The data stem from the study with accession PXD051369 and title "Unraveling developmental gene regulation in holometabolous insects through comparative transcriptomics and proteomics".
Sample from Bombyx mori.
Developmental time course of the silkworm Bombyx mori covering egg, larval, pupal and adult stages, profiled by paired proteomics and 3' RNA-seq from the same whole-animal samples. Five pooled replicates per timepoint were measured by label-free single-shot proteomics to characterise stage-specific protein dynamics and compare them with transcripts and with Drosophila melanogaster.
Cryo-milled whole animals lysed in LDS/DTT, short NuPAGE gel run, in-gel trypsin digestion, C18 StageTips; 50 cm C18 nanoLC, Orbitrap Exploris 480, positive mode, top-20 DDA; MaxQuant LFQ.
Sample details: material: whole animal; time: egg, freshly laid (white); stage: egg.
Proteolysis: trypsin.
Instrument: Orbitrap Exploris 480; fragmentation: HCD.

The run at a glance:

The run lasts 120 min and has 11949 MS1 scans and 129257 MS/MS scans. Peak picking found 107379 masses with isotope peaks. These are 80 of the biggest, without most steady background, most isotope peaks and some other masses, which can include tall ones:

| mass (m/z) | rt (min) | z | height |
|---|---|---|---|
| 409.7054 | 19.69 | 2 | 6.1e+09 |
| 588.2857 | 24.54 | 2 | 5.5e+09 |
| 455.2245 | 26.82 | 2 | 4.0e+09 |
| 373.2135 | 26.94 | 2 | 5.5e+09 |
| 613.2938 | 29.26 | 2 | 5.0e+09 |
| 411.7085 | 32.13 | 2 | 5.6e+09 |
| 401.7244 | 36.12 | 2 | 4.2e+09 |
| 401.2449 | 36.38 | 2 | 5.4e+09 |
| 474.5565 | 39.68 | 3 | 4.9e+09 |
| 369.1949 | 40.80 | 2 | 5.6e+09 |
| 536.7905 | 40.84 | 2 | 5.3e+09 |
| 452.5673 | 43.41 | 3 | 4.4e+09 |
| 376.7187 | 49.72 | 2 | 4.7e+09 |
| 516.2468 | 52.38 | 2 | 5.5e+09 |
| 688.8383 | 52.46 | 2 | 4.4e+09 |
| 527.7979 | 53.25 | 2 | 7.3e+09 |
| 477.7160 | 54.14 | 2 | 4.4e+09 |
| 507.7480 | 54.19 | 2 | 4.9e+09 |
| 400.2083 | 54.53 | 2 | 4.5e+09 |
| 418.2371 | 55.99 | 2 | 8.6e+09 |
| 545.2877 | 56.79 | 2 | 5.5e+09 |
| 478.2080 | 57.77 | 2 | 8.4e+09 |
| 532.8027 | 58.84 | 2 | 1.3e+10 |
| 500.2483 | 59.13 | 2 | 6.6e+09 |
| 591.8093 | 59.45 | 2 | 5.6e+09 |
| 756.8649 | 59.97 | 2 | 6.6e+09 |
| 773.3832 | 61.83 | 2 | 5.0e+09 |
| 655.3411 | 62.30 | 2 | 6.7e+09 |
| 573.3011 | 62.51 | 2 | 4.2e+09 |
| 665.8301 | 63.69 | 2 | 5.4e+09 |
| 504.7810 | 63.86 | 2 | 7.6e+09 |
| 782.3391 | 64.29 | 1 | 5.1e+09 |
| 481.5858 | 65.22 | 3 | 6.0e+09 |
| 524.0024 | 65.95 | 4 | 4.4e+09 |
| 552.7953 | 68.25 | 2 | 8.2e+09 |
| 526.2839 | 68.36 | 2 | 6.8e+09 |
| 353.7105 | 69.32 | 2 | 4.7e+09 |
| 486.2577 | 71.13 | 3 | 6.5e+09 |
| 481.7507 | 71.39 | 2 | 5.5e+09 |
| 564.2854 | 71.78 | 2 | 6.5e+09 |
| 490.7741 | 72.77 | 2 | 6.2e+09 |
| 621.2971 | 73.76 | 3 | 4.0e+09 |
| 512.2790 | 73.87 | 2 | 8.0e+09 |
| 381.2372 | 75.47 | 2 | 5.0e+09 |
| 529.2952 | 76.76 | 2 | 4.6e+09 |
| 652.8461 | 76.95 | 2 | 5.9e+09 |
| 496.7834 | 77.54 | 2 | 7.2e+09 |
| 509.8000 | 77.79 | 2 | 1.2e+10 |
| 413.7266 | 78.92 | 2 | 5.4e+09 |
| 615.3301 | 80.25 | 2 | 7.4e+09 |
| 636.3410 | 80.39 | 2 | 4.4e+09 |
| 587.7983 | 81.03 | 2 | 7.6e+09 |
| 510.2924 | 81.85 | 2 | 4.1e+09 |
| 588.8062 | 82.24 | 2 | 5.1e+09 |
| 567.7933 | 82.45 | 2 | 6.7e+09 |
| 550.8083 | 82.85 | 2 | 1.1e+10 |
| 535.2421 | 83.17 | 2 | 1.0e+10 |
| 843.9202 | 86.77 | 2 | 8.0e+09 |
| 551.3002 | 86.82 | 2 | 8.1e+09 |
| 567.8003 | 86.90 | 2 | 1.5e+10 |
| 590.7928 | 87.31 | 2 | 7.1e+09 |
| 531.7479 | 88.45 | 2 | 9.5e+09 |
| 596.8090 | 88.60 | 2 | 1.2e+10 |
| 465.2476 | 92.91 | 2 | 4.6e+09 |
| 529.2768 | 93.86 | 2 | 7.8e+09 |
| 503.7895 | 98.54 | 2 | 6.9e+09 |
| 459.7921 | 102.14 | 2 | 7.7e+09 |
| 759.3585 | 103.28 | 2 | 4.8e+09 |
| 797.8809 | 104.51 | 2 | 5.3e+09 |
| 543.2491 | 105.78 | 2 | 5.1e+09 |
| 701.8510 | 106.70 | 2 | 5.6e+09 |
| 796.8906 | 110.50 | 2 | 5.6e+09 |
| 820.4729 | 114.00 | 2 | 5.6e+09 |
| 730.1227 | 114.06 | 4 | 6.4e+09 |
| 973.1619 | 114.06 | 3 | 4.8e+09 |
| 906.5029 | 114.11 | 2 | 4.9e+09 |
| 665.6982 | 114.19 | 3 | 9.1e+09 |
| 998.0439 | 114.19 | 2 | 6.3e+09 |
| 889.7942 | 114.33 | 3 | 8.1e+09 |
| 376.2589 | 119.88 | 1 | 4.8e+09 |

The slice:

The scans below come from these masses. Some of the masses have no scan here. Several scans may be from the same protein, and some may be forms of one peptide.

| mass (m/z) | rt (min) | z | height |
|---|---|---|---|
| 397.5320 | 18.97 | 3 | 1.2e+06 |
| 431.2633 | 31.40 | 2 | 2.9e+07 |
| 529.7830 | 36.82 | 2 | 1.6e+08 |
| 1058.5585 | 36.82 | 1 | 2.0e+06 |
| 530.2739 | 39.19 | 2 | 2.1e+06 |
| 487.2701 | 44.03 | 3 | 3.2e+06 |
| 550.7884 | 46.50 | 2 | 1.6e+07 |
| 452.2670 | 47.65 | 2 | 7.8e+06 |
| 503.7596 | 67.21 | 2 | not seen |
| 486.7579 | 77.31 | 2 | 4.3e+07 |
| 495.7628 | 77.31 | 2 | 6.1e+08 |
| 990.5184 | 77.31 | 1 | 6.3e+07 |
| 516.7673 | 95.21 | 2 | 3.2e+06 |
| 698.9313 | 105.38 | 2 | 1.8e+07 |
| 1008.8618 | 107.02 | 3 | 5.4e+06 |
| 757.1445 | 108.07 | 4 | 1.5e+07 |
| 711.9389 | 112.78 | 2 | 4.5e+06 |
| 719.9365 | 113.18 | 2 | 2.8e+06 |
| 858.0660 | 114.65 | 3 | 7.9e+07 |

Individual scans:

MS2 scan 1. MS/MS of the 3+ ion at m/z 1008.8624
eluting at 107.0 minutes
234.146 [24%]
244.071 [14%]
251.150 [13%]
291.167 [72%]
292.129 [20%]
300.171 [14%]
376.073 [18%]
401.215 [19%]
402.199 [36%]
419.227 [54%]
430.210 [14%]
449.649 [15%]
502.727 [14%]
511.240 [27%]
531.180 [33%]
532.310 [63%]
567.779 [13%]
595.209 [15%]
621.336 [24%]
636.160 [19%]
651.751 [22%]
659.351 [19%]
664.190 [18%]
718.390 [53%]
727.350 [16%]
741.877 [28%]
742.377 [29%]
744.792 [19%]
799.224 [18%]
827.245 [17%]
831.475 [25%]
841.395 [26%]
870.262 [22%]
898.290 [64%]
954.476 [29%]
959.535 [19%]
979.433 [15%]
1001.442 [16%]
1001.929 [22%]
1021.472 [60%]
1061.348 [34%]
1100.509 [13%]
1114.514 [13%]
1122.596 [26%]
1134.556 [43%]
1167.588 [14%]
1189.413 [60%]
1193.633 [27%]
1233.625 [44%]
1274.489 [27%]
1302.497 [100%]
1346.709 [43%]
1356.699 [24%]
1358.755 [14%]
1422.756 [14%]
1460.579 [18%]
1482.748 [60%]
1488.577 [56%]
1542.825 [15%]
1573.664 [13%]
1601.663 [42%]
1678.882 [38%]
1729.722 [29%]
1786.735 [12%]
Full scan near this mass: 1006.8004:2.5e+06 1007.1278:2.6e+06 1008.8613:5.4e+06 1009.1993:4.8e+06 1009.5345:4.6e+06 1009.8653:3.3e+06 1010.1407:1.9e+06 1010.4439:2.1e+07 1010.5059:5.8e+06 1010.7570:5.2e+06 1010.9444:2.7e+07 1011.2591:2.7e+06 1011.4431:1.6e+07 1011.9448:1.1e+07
Explained peaks:
m/z 727.35: y8
m/z 841.40: y9 +N
m/z 954.48: y10 +I
m/z 1167.59: y12 +NV
m/z 1482.75: y15 +PAF
m/z 741.88: y15^2
m/z 1678.88: y17 +PV
m/z 251.15: b2 +HL
m/z 621.34: b6
m/z 1021.47: b10
m/z 511.24: b10^2
m/z 1134.56: b11 +I
m/z 567.78: b11^2
m/z 1233.63: b12 +V
m/z 1346.71: b13 +L
m/z 1542.83: b15 +PV
m/z 502.73: b10-17^2
m/z 430.21: internal-PAFN
m/z 742.38: y15^2 M+1
Ranking:
* HLADLAGNNDIVLPVPAFNVINGGSHAGNK	90%

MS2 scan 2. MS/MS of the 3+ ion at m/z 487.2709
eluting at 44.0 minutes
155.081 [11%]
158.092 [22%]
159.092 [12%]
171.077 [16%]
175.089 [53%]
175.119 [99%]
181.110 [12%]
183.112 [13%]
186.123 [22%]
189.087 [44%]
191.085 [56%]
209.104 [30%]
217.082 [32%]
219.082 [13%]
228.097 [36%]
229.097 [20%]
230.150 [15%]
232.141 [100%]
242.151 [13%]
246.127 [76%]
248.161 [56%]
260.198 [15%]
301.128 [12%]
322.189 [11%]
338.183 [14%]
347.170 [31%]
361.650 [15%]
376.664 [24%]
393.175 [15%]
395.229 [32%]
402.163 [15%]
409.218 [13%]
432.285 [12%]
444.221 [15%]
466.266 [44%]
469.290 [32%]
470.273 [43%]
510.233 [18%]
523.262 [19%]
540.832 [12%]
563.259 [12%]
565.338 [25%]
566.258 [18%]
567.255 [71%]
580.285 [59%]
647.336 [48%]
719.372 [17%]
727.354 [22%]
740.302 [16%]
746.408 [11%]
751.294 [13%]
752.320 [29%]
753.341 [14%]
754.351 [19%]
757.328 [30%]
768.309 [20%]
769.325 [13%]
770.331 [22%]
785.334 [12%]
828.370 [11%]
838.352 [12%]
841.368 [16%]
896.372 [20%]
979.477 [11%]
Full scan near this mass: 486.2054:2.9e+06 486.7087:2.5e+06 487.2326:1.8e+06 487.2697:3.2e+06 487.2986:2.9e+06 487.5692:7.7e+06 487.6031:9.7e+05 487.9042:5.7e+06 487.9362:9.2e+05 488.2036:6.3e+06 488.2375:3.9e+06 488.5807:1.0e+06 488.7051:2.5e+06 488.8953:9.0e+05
Explained peaks:
m/z 260.20: y2 +IK
m/z 432.29: y4 +TA
m/z 540.83: y10^2
m/z 217.08: b2 +SE
m/z 189.09: a2
Ranking:
* SEYHGK(+57.02)GVLTAIK	20%
* SEYH(+57.02)GKGVLTAIK	10%
The doubt is over which residue is modified.

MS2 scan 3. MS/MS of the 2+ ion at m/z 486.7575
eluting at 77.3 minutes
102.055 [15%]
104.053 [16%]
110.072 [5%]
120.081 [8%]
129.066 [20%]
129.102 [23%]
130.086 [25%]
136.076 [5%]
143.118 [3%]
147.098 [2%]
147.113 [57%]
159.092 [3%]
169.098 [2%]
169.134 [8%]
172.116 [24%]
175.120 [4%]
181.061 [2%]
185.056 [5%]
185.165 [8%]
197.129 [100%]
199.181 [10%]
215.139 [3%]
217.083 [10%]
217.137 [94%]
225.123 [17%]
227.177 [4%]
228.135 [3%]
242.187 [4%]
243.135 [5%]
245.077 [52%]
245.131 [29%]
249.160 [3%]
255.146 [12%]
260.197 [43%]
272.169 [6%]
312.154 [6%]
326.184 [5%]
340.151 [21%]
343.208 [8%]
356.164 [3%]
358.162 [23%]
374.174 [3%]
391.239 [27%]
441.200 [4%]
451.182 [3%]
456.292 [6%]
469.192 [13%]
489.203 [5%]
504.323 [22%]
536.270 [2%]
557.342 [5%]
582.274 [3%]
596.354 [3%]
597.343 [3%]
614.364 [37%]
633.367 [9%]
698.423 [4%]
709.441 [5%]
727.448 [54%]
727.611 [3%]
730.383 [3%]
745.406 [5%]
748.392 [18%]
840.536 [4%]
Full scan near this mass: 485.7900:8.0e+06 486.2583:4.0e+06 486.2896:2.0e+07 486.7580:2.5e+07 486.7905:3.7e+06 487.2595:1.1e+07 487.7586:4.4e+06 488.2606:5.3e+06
Explained peaks:
m/z 147.11: y1 +K
m/z 260.20: y2 +L
m/z 391.24: y3 +M
m/z 504.32: y4 +L
m/z 730.38: y6 +DE(-18.01)
m/z 243.14: b2 +EI
m/z 358.16: b3 +D
m/z 469.19: b4 +E(-18.01)
m/z 582.27: b5 +L
m/z 129.10: y1-18
m/z 130.09: y1-17
m/z 242.19: y2-18
m/z 597.34: y5-18
m/z 225.12: b2-18
m/z 340.15: b3-18
m/z 451.18: b4-18
m/z 102.06: a1
m/z 215.14: a2
m/z 441.20: a4
m/z 356.16: internal-E(-18.01)LM
m/z 104.05: Imm-M
Ranking:
* EIDE(-18.01)LMLK	35%
* E(-18.01)IDELMLK	35%
* EID(-18.01)ELMLK	15%
The doubt is over which residue is modified.

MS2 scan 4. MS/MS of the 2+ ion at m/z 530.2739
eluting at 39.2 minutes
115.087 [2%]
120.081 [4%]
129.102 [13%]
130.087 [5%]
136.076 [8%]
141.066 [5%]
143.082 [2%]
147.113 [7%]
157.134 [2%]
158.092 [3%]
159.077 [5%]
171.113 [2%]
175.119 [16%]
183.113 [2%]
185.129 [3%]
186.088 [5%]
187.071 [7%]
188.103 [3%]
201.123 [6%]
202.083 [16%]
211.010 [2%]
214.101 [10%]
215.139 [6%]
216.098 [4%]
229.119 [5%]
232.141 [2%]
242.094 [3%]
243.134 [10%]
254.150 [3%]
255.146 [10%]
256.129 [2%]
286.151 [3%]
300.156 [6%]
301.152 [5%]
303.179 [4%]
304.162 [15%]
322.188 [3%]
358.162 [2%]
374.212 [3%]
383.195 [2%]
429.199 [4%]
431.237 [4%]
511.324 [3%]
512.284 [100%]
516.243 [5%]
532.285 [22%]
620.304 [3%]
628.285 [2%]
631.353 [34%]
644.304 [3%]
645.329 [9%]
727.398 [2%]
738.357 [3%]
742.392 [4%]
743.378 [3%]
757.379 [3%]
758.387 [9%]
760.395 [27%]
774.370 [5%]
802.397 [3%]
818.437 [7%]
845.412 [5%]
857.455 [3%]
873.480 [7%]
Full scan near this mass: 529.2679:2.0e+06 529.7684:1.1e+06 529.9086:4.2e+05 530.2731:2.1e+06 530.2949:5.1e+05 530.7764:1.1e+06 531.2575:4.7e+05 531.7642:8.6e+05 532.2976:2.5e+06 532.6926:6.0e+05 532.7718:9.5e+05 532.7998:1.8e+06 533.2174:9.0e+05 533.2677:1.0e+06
Explained peaks:
m/z 175.12: y1 +R
m/z 303.18: y2 +Q
m/z 431.24: y3 +Q
m/z 532.29: y4 +T
m/z 631.35: y5 +V
m/z 760.40: y6 +E
m/z 873.48: y7 +L
m/z 187.07: b2 +AN(+0.98)
m/z 300.16: b3 +L
m/z 429.20: b4 +E
m/z 757.38: b7 +VTQ
m/z 158.09: y1-17
m/z 286.15: y2-17
m/z 742.39: y6-18
m/z 159.08: a2
m/z 358.16: internal-N(+0.98)LE
Ranking:
* AN(+0.98)LEVTQQR	98%

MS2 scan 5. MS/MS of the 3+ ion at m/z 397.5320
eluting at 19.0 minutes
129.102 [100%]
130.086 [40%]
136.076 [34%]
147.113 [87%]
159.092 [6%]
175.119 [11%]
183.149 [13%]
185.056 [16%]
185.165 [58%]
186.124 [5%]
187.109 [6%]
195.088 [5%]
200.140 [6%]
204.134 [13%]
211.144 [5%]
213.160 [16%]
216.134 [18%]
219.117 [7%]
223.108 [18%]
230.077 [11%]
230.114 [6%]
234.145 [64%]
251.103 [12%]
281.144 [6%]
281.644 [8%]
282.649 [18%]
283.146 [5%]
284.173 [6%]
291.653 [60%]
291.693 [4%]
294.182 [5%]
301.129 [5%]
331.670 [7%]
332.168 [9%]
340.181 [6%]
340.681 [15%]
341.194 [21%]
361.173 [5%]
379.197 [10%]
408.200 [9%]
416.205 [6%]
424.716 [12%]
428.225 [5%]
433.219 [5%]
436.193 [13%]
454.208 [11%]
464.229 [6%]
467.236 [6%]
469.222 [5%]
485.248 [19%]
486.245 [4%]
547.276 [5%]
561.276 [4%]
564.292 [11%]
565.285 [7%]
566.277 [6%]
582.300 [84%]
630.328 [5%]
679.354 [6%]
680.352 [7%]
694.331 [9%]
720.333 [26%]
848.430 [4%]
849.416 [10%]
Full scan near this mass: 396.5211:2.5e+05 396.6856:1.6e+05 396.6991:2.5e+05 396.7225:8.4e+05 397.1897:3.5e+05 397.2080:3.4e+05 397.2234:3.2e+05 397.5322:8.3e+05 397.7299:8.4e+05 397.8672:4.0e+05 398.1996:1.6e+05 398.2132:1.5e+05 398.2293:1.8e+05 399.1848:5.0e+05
Explained peaks:
m/z 147.11: y1 +K
m/z 204.13: y2 +G
m/z 341.19: y3 +H
m/z 720.33: y6 +SEY
m/z 848.43: y7 +K
m/z 424.72: y7^2
m/z 230.08: b2 +DN
m/z 129.10: y1-18
m/z 130.09: y1-17
m/z 186.12: y2-18
m/z 187.11: y2-17
m/z 486.25: y4-18
m/z 416.21: y7-17^2
m/z 136.08: Imm-Y
Ranking:
* DNIKSEYHGK	99%

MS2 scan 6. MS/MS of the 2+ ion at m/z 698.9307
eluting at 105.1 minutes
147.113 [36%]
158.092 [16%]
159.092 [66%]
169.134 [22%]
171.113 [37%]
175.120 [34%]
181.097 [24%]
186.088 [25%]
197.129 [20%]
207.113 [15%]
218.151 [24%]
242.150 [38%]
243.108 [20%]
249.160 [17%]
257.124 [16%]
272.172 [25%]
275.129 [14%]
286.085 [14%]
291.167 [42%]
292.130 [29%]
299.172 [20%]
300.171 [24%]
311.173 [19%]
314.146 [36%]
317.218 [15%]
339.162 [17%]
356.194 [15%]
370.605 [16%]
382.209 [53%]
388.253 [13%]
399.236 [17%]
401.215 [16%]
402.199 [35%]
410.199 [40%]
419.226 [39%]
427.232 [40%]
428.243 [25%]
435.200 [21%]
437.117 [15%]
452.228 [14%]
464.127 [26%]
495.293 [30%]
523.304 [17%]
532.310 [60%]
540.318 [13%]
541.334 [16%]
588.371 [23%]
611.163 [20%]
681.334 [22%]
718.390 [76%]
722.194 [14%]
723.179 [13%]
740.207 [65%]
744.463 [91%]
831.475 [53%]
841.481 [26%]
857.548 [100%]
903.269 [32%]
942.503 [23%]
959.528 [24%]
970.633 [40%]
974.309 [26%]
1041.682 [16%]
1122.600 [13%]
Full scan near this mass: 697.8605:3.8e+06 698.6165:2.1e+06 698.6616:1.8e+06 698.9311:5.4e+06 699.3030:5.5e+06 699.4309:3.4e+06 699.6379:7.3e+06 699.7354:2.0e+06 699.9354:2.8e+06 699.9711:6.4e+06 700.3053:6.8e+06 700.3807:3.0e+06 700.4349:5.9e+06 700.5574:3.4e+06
Explained peaks:
m/z 147.11: y1 +K
m/z 218.15: y2 +A
m/z 317.22: y3 +V
m/z 388.25: y4 +A
m/z 588.37: y6 +SL
m/z 744.46: y8 +GV
m/z 857.55: y9 +L
m/z 970.63: y10 +I
m/z 171.11: b2 +LG
m/z 242.15: b3 +A
m/z 356.19: b4 +N
m/z 427.23: b5 +A
m/z 540.32: b6 +I
m/z 399.24: a5
m/z 243.11: internal-GAN
m/z 257.12: internal-ANA
m/z 299.17: internal-NAI
m/z 314.15: internal-GANA
Ranking:
* LGANAILGVSLAVAK	99%

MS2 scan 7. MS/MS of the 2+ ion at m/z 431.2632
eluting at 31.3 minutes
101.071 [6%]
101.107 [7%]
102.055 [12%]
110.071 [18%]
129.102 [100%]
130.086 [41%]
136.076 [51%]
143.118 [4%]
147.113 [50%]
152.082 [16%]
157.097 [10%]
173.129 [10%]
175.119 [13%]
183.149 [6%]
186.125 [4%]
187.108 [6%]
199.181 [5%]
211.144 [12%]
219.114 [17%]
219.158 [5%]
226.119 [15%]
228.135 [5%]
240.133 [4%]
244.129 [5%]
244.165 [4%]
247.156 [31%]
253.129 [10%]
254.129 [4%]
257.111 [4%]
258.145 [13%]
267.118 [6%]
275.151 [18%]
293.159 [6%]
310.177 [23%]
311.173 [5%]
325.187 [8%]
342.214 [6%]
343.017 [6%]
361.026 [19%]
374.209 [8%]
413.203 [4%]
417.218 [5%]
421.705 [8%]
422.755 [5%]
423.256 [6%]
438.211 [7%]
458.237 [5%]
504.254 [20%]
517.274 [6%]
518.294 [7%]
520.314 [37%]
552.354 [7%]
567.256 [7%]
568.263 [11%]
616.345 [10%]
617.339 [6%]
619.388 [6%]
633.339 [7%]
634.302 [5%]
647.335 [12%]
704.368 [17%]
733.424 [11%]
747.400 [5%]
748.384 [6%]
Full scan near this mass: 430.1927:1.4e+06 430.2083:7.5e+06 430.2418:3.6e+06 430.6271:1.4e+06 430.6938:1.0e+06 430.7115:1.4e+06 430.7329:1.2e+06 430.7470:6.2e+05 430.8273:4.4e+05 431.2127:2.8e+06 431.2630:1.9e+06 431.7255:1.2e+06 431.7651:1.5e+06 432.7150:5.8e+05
Explained peaks:
m/z 147.11: y1 +K
m/z 310.18: y2 +Y
m/z 423.26: y3 +L
m/z 520.31: y4 +P
m/z 619.39: y5 +V
m/z 733.42: y6 +N
m/z 342.21: b3 +KNV
m/z 552.35: b5 +PL
m/z 129.10: y1-18
m/z 130.09: y1-17
m/z 226.12: b2-17
m/z 325.19: b3-17
m/z 101.11: a1
m/z 422.76: p-17^2
m/z 311.17: internal-NVP
m/z 374.21: internal-PLY
m/z 136.08: Imm-Y
Ranking:
* KNVPLYK	99%

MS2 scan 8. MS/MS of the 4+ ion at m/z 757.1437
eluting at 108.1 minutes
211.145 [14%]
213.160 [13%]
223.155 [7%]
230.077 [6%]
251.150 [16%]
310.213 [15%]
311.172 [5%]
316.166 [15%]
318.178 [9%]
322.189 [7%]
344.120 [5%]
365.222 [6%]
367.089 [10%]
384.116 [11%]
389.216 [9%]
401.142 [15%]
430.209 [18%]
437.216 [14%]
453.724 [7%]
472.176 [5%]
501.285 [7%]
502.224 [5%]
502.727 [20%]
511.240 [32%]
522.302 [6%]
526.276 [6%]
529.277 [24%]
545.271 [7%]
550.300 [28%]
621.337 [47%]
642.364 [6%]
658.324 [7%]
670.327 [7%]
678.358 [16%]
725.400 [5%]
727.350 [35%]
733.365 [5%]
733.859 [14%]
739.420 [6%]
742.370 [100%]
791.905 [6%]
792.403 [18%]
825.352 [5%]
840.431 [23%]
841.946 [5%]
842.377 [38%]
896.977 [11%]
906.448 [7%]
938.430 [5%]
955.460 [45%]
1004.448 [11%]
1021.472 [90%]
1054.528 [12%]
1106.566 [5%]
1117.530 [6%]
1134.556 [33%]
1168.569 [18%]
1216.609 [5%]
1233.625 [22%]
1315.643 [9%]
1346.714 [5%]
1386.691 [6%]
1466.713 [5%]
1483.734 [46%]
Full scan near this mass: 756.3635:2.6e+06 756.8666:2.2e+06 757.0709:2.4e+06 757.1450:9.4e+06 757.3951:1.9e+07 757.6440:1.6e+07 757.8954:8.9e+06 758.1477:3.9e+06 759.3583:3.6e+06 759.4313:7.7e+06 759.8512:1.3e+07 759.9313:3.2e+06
Relative to scan 1, this peptide measures about 0.98 Da heavier. The peaks in common include that scan's b2, b6, b10, b10^2, b11, b12, b13 and y8. Moved by the same mass, divided by the ion's charge: scan 1's y9 to 842.38, y10 to 955.46, y12 to 1168.57, y15 to 1483.73, y15^2 to 742.37.
Explained peaks:
m/z 318.18: y3 +GNK
m/z 389.22: y4 +A
m/z 526.28: y5 +H
m/z 670.33: y7 +GS
m/z 727.35: y8 +G
m/z 842.38: y9 +N(+0.98)
m/z 955.46: y10 +I
m/z 1054.53: y11 +V
m/z 1168.57: y12 +N
m/z 1315.64: y13 +F
m/z 658.32: y13^2
m/z 1386.69: y14 +A
m/z 1483.73: y15 +P
m/z 742.37: y15^2
m/z 791.91: y16^2 +V
m/z 840.43: y17^2 +P
m/z 896.98: y18^2 +L
m/z 251.15: b2 +HL
m/z 322.19: b3 +A
m/z 437.22: b4 +D
m/z 550.30: b5 +L
m/z 621.34: b6 +A
m/z 311.17: b6^2
m/z 678.36: b7 +G
m/z 792.40: b8 +N
m/z 906.45: b9 +N
m/z 453.72: b9^2
m/z 1021.47: b10 +D
m/z 511.24: b10^2
m/z 1134.56: b11 +I
m/z 1233.63: b12 +V
m/z 1346.71: b13 +L
m/z 825.35: y9-17
m/z 938.43: y10-17
m/z 1466.71: y15-17
m/z 733.37: y15-18^2
m/z 733.86: y15-17^2
m/z 1004.45: b10-17
m/z 502.73: b10-17^2
m/z 1117.53: b11-17
m/z 1216.61: b12-17
m/z 223.16: a2
m/z 522.30: a5
m/z 1106.57: a11
m/z 211.15: internal-LP
m/z 213.16: internal-IV
m/z 230.08: internal-ND
m/z 310.21: internal-VLP
m/z 316.17: internal-PAF
m/z 344.12: internal-NND
m/z 365.22: internal-PVPA
m/z 401.14: internal-GNND
m/z 430.21: internal-PAFN
m/z 529.28: internal-PAFNV
m/z 642.36: internal-PAFNVI
Ranking:
* HLADLAGNNDIVLPVPAFNVIN(+0.98)GGSHAGNK	99%

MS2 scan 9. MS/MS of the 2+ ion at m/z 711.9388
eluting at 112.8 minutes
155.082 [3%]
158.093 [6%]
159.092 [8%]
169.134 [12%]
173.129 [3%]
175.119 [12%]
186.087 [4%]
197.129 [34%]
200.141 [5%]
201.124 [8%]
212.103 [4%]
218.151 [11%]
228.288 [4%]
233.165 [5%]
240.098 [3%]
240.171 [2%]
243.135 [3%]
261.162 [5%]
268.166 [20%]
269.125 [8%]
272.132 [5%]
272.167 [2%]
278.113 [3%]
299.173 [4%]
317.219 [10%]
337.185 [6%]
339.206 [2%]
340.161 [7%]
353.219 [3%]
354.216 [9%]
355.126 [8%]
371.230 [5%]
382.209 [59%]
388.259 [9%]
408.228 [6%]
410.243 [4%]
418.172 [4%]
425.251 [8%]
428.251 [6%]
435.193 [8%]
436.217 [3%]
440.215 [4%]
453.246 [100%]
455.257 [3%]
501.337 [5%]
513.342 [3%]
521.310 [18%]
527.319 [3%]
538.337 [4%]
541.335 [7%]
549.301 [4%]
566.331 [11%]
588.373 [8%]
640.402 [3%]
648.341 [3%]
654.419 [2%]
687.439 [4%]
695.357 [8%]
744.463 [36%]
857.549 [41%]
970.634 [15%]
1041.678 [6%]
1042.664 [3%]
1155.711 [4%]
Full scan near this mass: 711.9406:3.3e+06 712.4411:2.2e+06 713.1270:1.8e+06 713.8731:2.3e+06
Compared with scan 6, this peptide measures about 26.02 Da heavier. Recurring here: that scan's y2, y3, y4, y6, y8, y9 and y10. Shifted by that mass: scan 6's b2 to 197.13, b3 to 268.17, b4 to 382.21, b5 to 453.25, b6 to 566.33.
Explained peaks:
m/z 218.15: y2 +AK
m/z 317.22: y3 +V
m/z 388.26: y4 +A
m/z 501.34: y5 +L
m/z 588.37: y6 +S
m/z 687.44: y7 +V
m/z 744.46: y8 +G
m/z 857.55: y9 +L
m/z 970.63: y10 +I
m/z 1041.68: y11 +A
m/z 1155.71: y12 +N
m/z 197.13: b2 +(+26.02)-LG
m/z 268.17: b3 +A
m/z 382.21: b4 +N
m/z 453.25: b5 +A
m/z 566.33: b6 +I
m/z 200.14: y2-18
m/z 201.12: y2-17
m/z 371.23: y4-17
m/z 436.22: b5-17
m/z 549.30: b6-17
m/z 169.13: a2
m/z 240.17: a3
m/z 354.22: a4
m/z 425.25: a5
m/z 538.34: a6
m/z 158.09: internal-AN-28
m/z 186.09: internal-AN
m/z 299.17: internal-NAI
Ranking:
* (+26.02)-LGANAILGVSLAVAK	90%

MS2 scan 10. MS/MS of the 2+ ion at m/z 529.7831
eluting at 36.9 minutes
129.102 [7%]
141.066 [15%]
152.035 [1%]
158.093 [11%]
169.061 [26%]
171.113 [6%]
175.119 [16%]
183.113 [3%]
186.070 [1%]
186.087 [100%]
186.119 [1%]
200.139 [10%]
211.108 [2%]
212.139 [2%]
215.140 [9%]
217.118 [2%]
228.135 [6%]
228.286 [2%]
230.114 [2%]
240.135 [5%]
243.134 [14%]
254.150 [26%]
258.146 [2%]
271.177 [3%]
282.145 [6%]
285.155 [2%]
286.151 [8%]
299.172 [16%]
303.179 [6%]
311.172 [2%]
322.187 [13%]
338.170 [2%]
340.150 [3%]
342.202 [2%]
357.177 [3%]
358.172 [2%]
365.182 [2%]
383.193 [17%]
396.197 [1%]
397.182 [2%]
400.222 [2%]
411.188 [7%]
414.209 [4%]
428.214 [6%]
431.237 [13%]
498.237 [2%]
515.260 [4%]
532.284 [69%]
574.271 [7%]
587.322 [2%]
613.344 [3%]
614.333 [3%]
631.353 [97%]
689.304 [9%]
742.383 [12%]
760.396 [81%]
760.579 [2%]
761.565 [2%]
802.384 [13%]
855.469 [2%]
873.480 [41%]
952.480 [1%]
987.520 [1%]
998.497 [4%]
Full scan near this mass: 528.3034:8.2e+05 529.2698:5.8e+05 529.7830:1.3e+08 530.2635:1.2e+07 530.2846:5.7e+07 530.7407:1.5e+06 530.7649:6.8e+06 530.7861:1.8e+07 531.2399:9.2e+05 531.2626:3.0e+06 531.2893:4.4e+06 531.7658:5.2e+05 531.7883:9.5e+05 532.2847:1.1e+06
Against scan 4, this peptide measures about 0.98 Da lighter. The peaks in common include scan 4's y1, y2, y3, y4, y5, y6 and y7. Moved by the same mass: scan 4's b2 to 186.09, b3 to 299.17, b4 to 428.21.
Explained peaks:
m/z 175.12: y1 +R
m/z 303.18: y2 +Q
m/z 431.24: y3 +Q
m/z 532.28: y4 +T
m/z 631.35: y5 +V
m/z 760.40: y6 +E
m/z 873.48: y7 +L
m/z 987.52: y8 +N
m/z 186.09: b2 +AN
m/z 299.17: b3 +L
m/z 428.21: b4 +E
m/z 286.15: y2-17
m/z 414.21: y3-17
m/z 515.26: y4-17
m/z 613.34: y5-18
m/z 742.38: y6-18
m/z 855.47: y7-18
m/z 169.06: b2-17
m/z 282.15: b3-17
m/z 411.19: b4-17
m/z 158.09: a2
m/z 271.18: a3
m/z 400.22: a4
m/z 200.14: internal-NL-28
m/z 215.14: internal-LE-28
m/z 228.14: internal-NL
m/z 230.11: internal-TQ
m/z 243.13: internal-LE
m/z 342.20: internal-LEV
m/z 357.18: internal-NLE
m/z 358.17: internal-TQQ
Ranking:
* ANLEVTQQR	99%

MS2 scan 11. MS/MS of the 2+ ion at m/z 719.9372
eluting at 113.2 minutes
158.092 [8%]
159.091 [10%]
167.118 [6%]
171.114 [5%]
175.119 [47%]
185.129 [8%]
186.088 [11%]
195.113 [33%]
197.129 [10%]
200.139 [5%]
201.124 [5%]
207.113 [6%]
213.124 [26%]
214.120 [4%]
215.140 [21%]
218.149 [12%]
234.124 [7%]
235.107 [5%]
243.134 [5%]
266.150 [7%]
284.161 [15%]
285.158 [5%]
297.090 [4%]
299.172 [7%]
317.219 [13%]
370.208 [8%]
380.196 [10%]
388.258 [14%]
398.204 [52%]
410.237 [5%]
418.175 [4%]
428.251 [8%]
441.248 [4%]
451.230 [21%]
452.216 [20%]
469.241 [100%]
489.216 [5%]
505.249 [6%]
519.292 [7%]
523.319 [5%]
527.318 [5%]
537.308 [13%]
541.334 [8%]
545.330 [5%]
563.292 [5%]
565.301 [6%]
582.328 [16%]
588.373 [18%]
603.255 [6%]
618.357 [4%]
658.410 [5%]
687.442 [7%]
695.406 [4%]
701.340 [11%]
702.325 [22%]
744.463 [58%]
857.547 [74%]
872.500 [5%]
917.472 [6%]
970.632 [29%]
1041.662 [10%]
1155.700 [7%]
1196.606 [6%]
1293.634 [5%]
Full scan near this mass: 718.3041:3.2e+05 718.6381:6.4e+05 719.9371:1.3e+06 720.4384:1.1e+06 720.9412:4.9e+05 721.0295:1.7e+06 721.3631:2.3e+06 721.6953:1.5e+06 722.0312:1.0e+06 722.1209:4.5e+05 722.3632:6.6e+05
Against scan 6, this peptide measures about 42.01 Da heavier. The peaks in common include that scan's y2, y3, y4, y6, y8, y9 and y10. Shifted by that mass: scan 6's b2 to 213.12, b3 to 284.16, b4 to 398.20, b5 to 469.24, b6 to 582.33.
Explained peaks:
m/z 218.15: y2 +AK
m/z 317.22: y3 +V
m/z 388.26: y4 +A
m/z 588.37: y6 +SL
m/z 687.44: y7 +V
m/z 744.46: y8 +G
m/z 857.55: y9 +L
m/z 970.63: y10 +I
m/z 1041.66: y11 +A
m/z 1155.70: y12 +N
m/z 213.12: b2 +(+42.01)-LG
m/z 284.16: b3 +A
m/z 398.20: b4 +N
m/z 469.24: b5 +A
m/z 582.33: b6 +I
m/z 695.41: b7 +L
m/z 200.14: y2-18
m/z 201.12: y2-17
m/z 195.11: b2-18
m/z 266.15: b3-18
m/z 380.20: b4-18
m/z 451.23: b5-18
m/z 452.22: b5-17
m/z 565.30: b6-17
m/z 185.13: a2
m/z 370.21: a4
m/z 441.25: a5
m/z 158.09: internal-AN-28
m/z 171.11: internal-LG
m/z 186.09: internal-AN
m/z 299.17: internal-NAI
Ranking:
* (+42.01)-LGANAILGVSLAVAK	70%

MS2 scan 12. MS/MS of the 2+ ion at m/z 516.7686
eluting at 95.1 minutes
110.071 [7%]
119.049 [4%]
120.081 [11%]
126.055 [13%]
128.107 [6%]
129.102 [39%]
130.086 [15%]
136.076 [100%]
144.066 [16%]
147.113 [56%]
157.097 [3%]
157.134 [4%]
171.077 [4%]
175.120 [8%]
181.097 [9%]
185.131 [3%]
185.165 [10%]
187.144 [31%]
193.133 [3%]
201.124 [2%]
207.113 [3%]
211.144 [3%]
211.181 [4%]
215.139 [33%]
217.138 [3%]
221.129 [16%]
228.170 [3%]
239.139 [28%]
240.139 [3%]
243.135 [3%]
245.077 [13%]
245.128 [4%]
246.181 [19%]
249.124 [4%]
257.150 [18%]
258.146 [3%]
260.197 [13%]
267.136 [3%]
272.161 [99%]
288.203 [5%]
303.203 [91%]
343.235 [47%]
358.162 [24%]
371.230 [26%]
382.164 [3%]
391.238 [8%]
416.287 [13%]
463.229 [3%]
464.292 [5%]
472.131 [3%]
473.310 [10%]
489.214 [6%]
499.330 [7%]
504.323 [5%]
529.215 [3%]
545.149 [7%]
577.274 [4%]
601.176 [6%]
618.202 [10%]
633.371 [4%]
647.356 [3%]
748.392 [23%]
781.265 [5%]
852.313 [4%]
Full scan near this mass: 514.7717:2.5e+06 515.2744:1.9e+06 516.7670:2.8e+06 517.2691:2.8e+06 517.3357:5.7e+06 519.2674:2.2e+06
Explained peaks:
m/z 147.11: y1 +K
m/z 260.20: y2 +L
m/z 391.24: y3 +M
m/z 504.32: y4 +L
m/z 633.37: y5 +E
m/z 748.39: y6 +D
m/z 529.22: b4
m/z 129.10: y1-18
m/z 130.09: y1-17
m/z 267.14: b2-18
m/z 382.16: b3-18
m/z 144.07: a1
m/z 257.15: a2
Ranking:
* (+42.01)-EIDELMLK	80%

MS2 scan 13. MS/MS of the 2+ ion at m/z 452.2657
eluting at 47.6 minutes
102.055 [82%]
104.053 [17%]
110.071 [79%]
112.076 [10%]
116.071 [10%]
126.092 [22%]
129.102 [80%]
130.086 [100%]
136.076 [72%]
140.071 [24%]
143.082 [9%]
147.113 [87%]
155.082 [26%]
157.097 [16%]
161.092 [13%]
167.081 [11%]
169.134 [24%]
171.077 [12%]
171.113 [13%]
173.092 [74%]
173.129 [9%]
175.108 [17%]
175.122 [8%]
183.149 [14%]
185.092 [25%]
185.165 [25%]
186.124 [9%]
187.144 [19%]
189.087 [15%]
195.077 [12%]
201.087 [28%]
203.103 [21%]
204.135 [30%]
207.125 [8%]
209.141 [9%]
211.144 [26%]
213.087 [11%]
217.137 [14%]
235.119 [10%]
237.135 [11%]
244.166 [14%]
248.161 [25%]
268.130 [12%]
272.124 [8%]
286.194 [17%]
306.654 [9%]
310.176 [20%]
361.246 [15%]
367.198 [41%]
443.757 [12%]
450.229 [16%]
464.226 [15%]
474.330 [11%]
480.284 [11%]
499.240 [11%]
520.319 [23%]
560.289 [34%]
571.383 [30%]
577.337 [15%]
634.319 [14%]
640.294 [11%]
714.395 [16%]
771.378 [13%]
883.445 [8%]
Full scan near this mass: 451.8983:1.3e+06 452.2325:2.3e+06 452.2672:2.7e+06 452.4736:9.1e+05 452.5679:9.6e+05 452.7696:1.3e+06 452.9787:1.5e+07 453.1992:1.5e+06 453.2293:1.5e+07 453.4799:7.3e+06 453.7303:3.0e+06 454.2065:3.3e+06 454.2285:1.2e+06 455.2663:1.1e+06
Explained peaks:
m/z 147.11: y1 +K
m/z 248.16: y2 +T
m/z 361.25: y3 +I
m/z 474.33: y4 +L
m/z 571.38: y5 +P
m/z 286.19: y5^2
m/z 129.10: y1-18
m/z 130.09: y1-17
m/z 213.09: b2-18
m/z 102.06: a1
m/z 203.10: a2
Ranking:
* ETTPLITK picked at isotope +1	85%

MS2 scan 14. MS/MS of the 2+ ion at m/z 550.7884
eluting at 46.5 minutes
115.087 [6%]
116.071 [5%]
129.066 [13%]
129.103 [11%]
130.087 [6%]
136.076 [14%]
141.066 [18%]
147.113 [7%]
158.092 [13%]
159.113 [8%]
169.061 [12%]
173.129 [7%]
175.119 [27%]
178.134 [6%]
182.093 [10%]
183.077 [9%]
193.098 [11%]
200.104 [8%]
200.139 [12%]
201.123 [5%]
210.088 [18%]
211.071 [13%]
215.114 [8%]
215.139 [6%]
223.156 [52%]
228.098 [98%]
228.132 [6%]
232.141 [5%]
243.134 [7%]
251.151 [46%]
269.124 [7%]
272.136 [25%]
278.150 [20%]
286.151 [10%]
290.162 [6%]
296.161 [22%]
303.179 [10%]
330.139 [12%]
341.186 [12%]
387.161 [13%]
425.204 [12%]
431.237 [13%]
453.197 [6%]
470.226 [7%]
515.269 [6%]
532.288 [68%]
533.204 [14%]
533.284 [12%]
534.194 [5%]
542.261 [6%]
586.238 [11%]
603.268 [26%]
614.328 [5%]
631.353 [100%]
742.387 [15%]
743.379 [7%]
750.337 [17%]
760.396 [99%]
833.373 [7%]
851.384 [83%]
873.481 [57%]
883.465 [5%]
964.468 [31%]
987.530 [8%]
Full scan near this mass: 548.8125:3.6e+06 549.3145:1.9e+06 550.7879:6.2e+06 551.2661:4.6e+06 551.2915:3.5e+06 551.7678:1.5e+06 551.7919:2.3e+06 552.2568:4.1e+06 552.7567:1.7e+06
Compared with scan 10, the neutral mass is about 42.01 Da heavier. Shared peaks include that scan's y1, y2, y3, y4, y5, y6, y7 and y8. Moved by the same mass: that scan's b2 to 228.10, b3 to 341.19, b4 to 470.23.
Explained peaks:
m/z 175.12: y1 +R
m/z 303.18: y2 +Q
m/z 431.24: y3 +Q
m/z 532.29: y4 +T
m/z 631.35: y5 +V
m/z 760.40: y6 +E
m/z 873.48: y7 +L
m/z 987.53: y8 +N
m/z 228.10: b2 +(+42.01)-AN
m/z 341.19: b3 +L
m/z 470.23: b4 +E
m/z 158.09: y1-17
m/z 286.15: y2-17
m/z 614.33: y5-17
m/z 742.39: y6-18
m/z 210.09: b2-18
m/z 211.07: b2-17
m/z 453.20: b4-17
m/z 200.10: a2
m/z 173.13: internal-VT-28
m/z 201.12: internal-VT
m/z 215.14: internal-LE-28
m/z 243.13: internal-LE
Ranking:
* (+42.01)-ANLEVTQQR	80%

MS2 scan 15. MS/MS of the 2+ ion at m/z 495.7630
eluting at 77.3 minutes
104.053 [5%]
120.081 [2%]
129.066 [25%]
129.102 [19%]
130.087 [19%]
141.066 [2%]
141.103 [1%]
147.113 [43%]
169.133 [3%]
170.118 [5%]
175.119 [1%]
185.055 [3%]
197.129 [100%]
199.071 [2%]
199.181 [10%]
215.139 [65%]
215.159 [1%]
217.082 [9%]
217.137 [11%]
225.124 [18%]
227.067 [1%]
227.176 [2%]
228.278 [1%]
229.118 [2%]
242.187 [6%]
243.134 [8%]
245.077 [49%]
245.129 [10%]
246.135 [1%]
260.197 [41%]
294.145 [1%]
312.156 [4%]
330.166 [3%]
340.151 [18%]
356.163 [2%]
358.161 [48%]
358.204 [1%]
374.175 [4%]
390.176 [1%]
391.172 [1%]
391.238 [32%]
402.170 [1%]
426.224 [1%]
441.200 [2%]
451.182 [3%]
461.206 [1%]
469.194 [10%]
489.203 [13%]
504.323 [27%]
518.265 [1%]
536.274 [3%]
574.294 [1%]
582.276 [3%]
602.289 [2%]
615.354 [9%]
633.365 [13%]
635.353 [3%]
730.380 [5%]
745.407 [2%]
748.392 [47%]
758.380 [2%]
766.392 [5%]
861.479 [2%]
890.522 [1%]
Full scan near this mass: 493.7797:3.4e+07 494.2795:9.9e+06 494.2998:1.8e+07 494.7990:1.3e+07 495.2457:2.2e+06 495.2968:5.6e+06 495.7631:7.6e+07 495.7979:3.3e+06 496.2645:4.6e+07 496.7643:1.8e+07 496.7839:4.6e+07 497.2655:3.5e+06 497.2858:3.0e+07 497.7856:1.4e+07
Explained peaks:
m/z 147.11: y1 +K
m/z 260.20: y2 +L
m/z 391.24: y3 +M
m/z 504.32: y4 +L
m/z 633.37: y5 +E
m/z 748.39: y6 +D
m/z 861.48: y7 +I
m/z 243.13: b2 +EI
m/z 358.16: b3 +D
m/z 129.10: y1-18
m/z 130.09: y1-17
m/z 242.19: y2-18
m/z 615.35: y5-18
m/z 730.38: y6-18
m/z 225.12: b2-18
m/z 340.15: b3-18
m/z 469.19: b4-18
m/z 582.28: b5-18
m/z 215.14: a2
m/z 330.17: a3
m/z 217.08: internal-DE-28
m/z 227.07: internal-DE-18
m/z 229.12: internal-ID
m/z 245.08: internal-DE
m/z 356.16: internal-ELM-18
m/z 374.18: internal-ELM
m/z 489.20: internal-DELM
m/z 104.05: Imm-M
Ranking:
* EIDELMLK	99%

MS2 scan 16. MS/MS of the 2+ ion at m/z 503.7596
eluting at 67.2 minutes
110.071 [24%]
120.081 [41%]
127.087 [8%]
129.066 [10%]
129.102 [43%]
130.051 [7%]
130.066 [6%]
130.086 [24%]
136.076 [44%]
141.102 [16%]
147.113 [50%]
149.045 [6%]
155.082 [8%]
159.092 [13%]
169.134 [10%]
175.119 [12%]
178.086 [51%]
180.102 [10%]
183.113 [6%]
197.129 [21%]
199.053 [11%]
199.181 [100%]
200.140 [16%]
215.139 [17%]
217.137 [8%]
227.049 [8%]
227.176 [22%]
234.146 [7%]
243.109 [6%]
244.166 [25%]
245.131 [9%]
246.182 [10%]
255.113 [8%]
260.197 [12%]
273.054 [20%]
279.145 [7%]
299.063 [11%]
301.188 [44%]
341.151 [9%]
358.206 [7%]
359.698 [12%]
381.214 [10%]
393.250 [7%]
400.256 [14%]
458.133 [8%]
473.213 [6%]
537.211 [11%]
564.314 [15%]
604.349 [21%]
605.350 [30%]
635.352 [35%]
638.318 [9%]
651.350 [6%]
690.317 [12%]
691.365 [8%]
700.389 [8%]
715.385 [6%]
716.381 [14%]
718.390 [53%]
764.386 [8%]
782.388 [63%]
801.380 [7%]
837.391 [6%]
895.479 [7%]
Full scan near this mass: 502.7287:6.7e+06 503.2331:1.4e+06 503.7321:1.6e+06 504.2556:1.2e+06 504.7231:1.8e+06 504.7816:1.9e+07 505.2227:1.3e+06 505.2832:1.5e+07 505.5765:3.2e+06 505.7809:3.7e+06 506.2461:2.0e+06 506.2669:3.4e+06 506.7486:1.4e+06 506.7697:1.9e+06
Compared with scan 15, the neutral mass is about 15.99 Da heavier. Shared peaks include scan 15's y1 and y2. Moved by the same mass: that scan's y6 to 764.39.
Explained peaks:
m/z 147.11: y1 +K
m/z 260.20: y2 +L
m/z 764.39: y6
m/z 129.10: y1-18
m/z 130.09: y1-17
m/z 700.39: y6-64
m/z 215.14: a2
Ranking:
* EIDELM(+15.99)LK	90%

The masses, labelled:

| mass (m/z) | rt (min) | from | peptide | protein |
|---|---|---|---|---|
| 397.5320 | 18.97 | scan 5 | DNIKSEYHGK | Enolase (A1YQ87) |
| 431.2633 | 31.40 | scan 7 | KNVPLYK | Enolase (A1YQ87) |
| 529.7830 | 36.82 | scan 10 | ANLEVTQQR | Enolase (A1YQ87) |
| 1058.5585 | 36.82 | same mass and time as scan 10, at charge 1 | ANLEVTQQR | Enolase (A1YQ87) |
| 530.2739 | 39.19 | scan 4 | AN(+0.98)LEVTQQR | Enolase (A1YQ87) |
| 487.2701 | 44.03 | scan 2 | SEYHGK(+57.02)GVLTAIK (only a guess) | Enolase (A1YQ87), if the peptide is right |
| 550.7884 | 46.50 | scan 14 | (+42.01)-ANLEVTQQR (uncertain) | Enolase (A1YQ87), if the peptide is right |
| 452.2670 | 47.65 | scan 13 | ETTPLITK picked at isotope +1 | - |
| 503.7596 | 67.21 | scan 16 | EIDELM(+15.99)LK | Enolase (A1YQ87) |
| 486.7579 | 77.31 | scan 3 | EIDE(-18.01)LMLK (site uncertain) | Enolase (A1YQ87) |
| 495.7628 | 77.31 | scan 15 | EIDELMLK | Enolase (A1YQ87) |
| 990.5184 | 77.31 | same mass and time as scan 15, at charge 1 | EIDELMLK | Enolase (A1YQ87) |
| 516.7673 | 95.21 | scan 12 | (+42.01)-EIDELMLK (uncertain) | Enolase (A1YQ87), if the peptide is right |
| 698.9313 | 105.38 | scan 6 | LGANAILGVSLAVAK | Enolase (A1YQ87) |
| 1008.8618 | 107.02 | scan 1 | HLADLAGNNDIVLPVPAFNVINGGSHAGNK | Enolase (A1YQ87) |
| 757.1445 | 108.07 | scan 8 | HLADLAGNNDIVLPVPAFNVIN(+0.98)GGSHAGNK | Enolase (A1YQ87) |
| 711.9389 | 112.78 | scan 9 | (+26.02)-LGANAILGVSLAVAK | Enolase (A1YQ87) |
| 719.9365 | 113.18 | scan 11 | (+42.01)-LGANAILGVSLAVAK (uncertain) | Enolase (A1YQ87), if the peptide is right |
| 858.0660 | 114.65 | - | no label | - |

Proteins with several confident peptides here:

- Scans 1, 3, 4, 5, 6, 7, 8, 9, 10, 15 and 16: 6 peptides of Enolase (100037426, A1YQ87). These scans cover residues 51-60, 80-96, 106-120 and 126-162 of its 433 residues. Scans 2, 11, 12 and 14 may belong here too.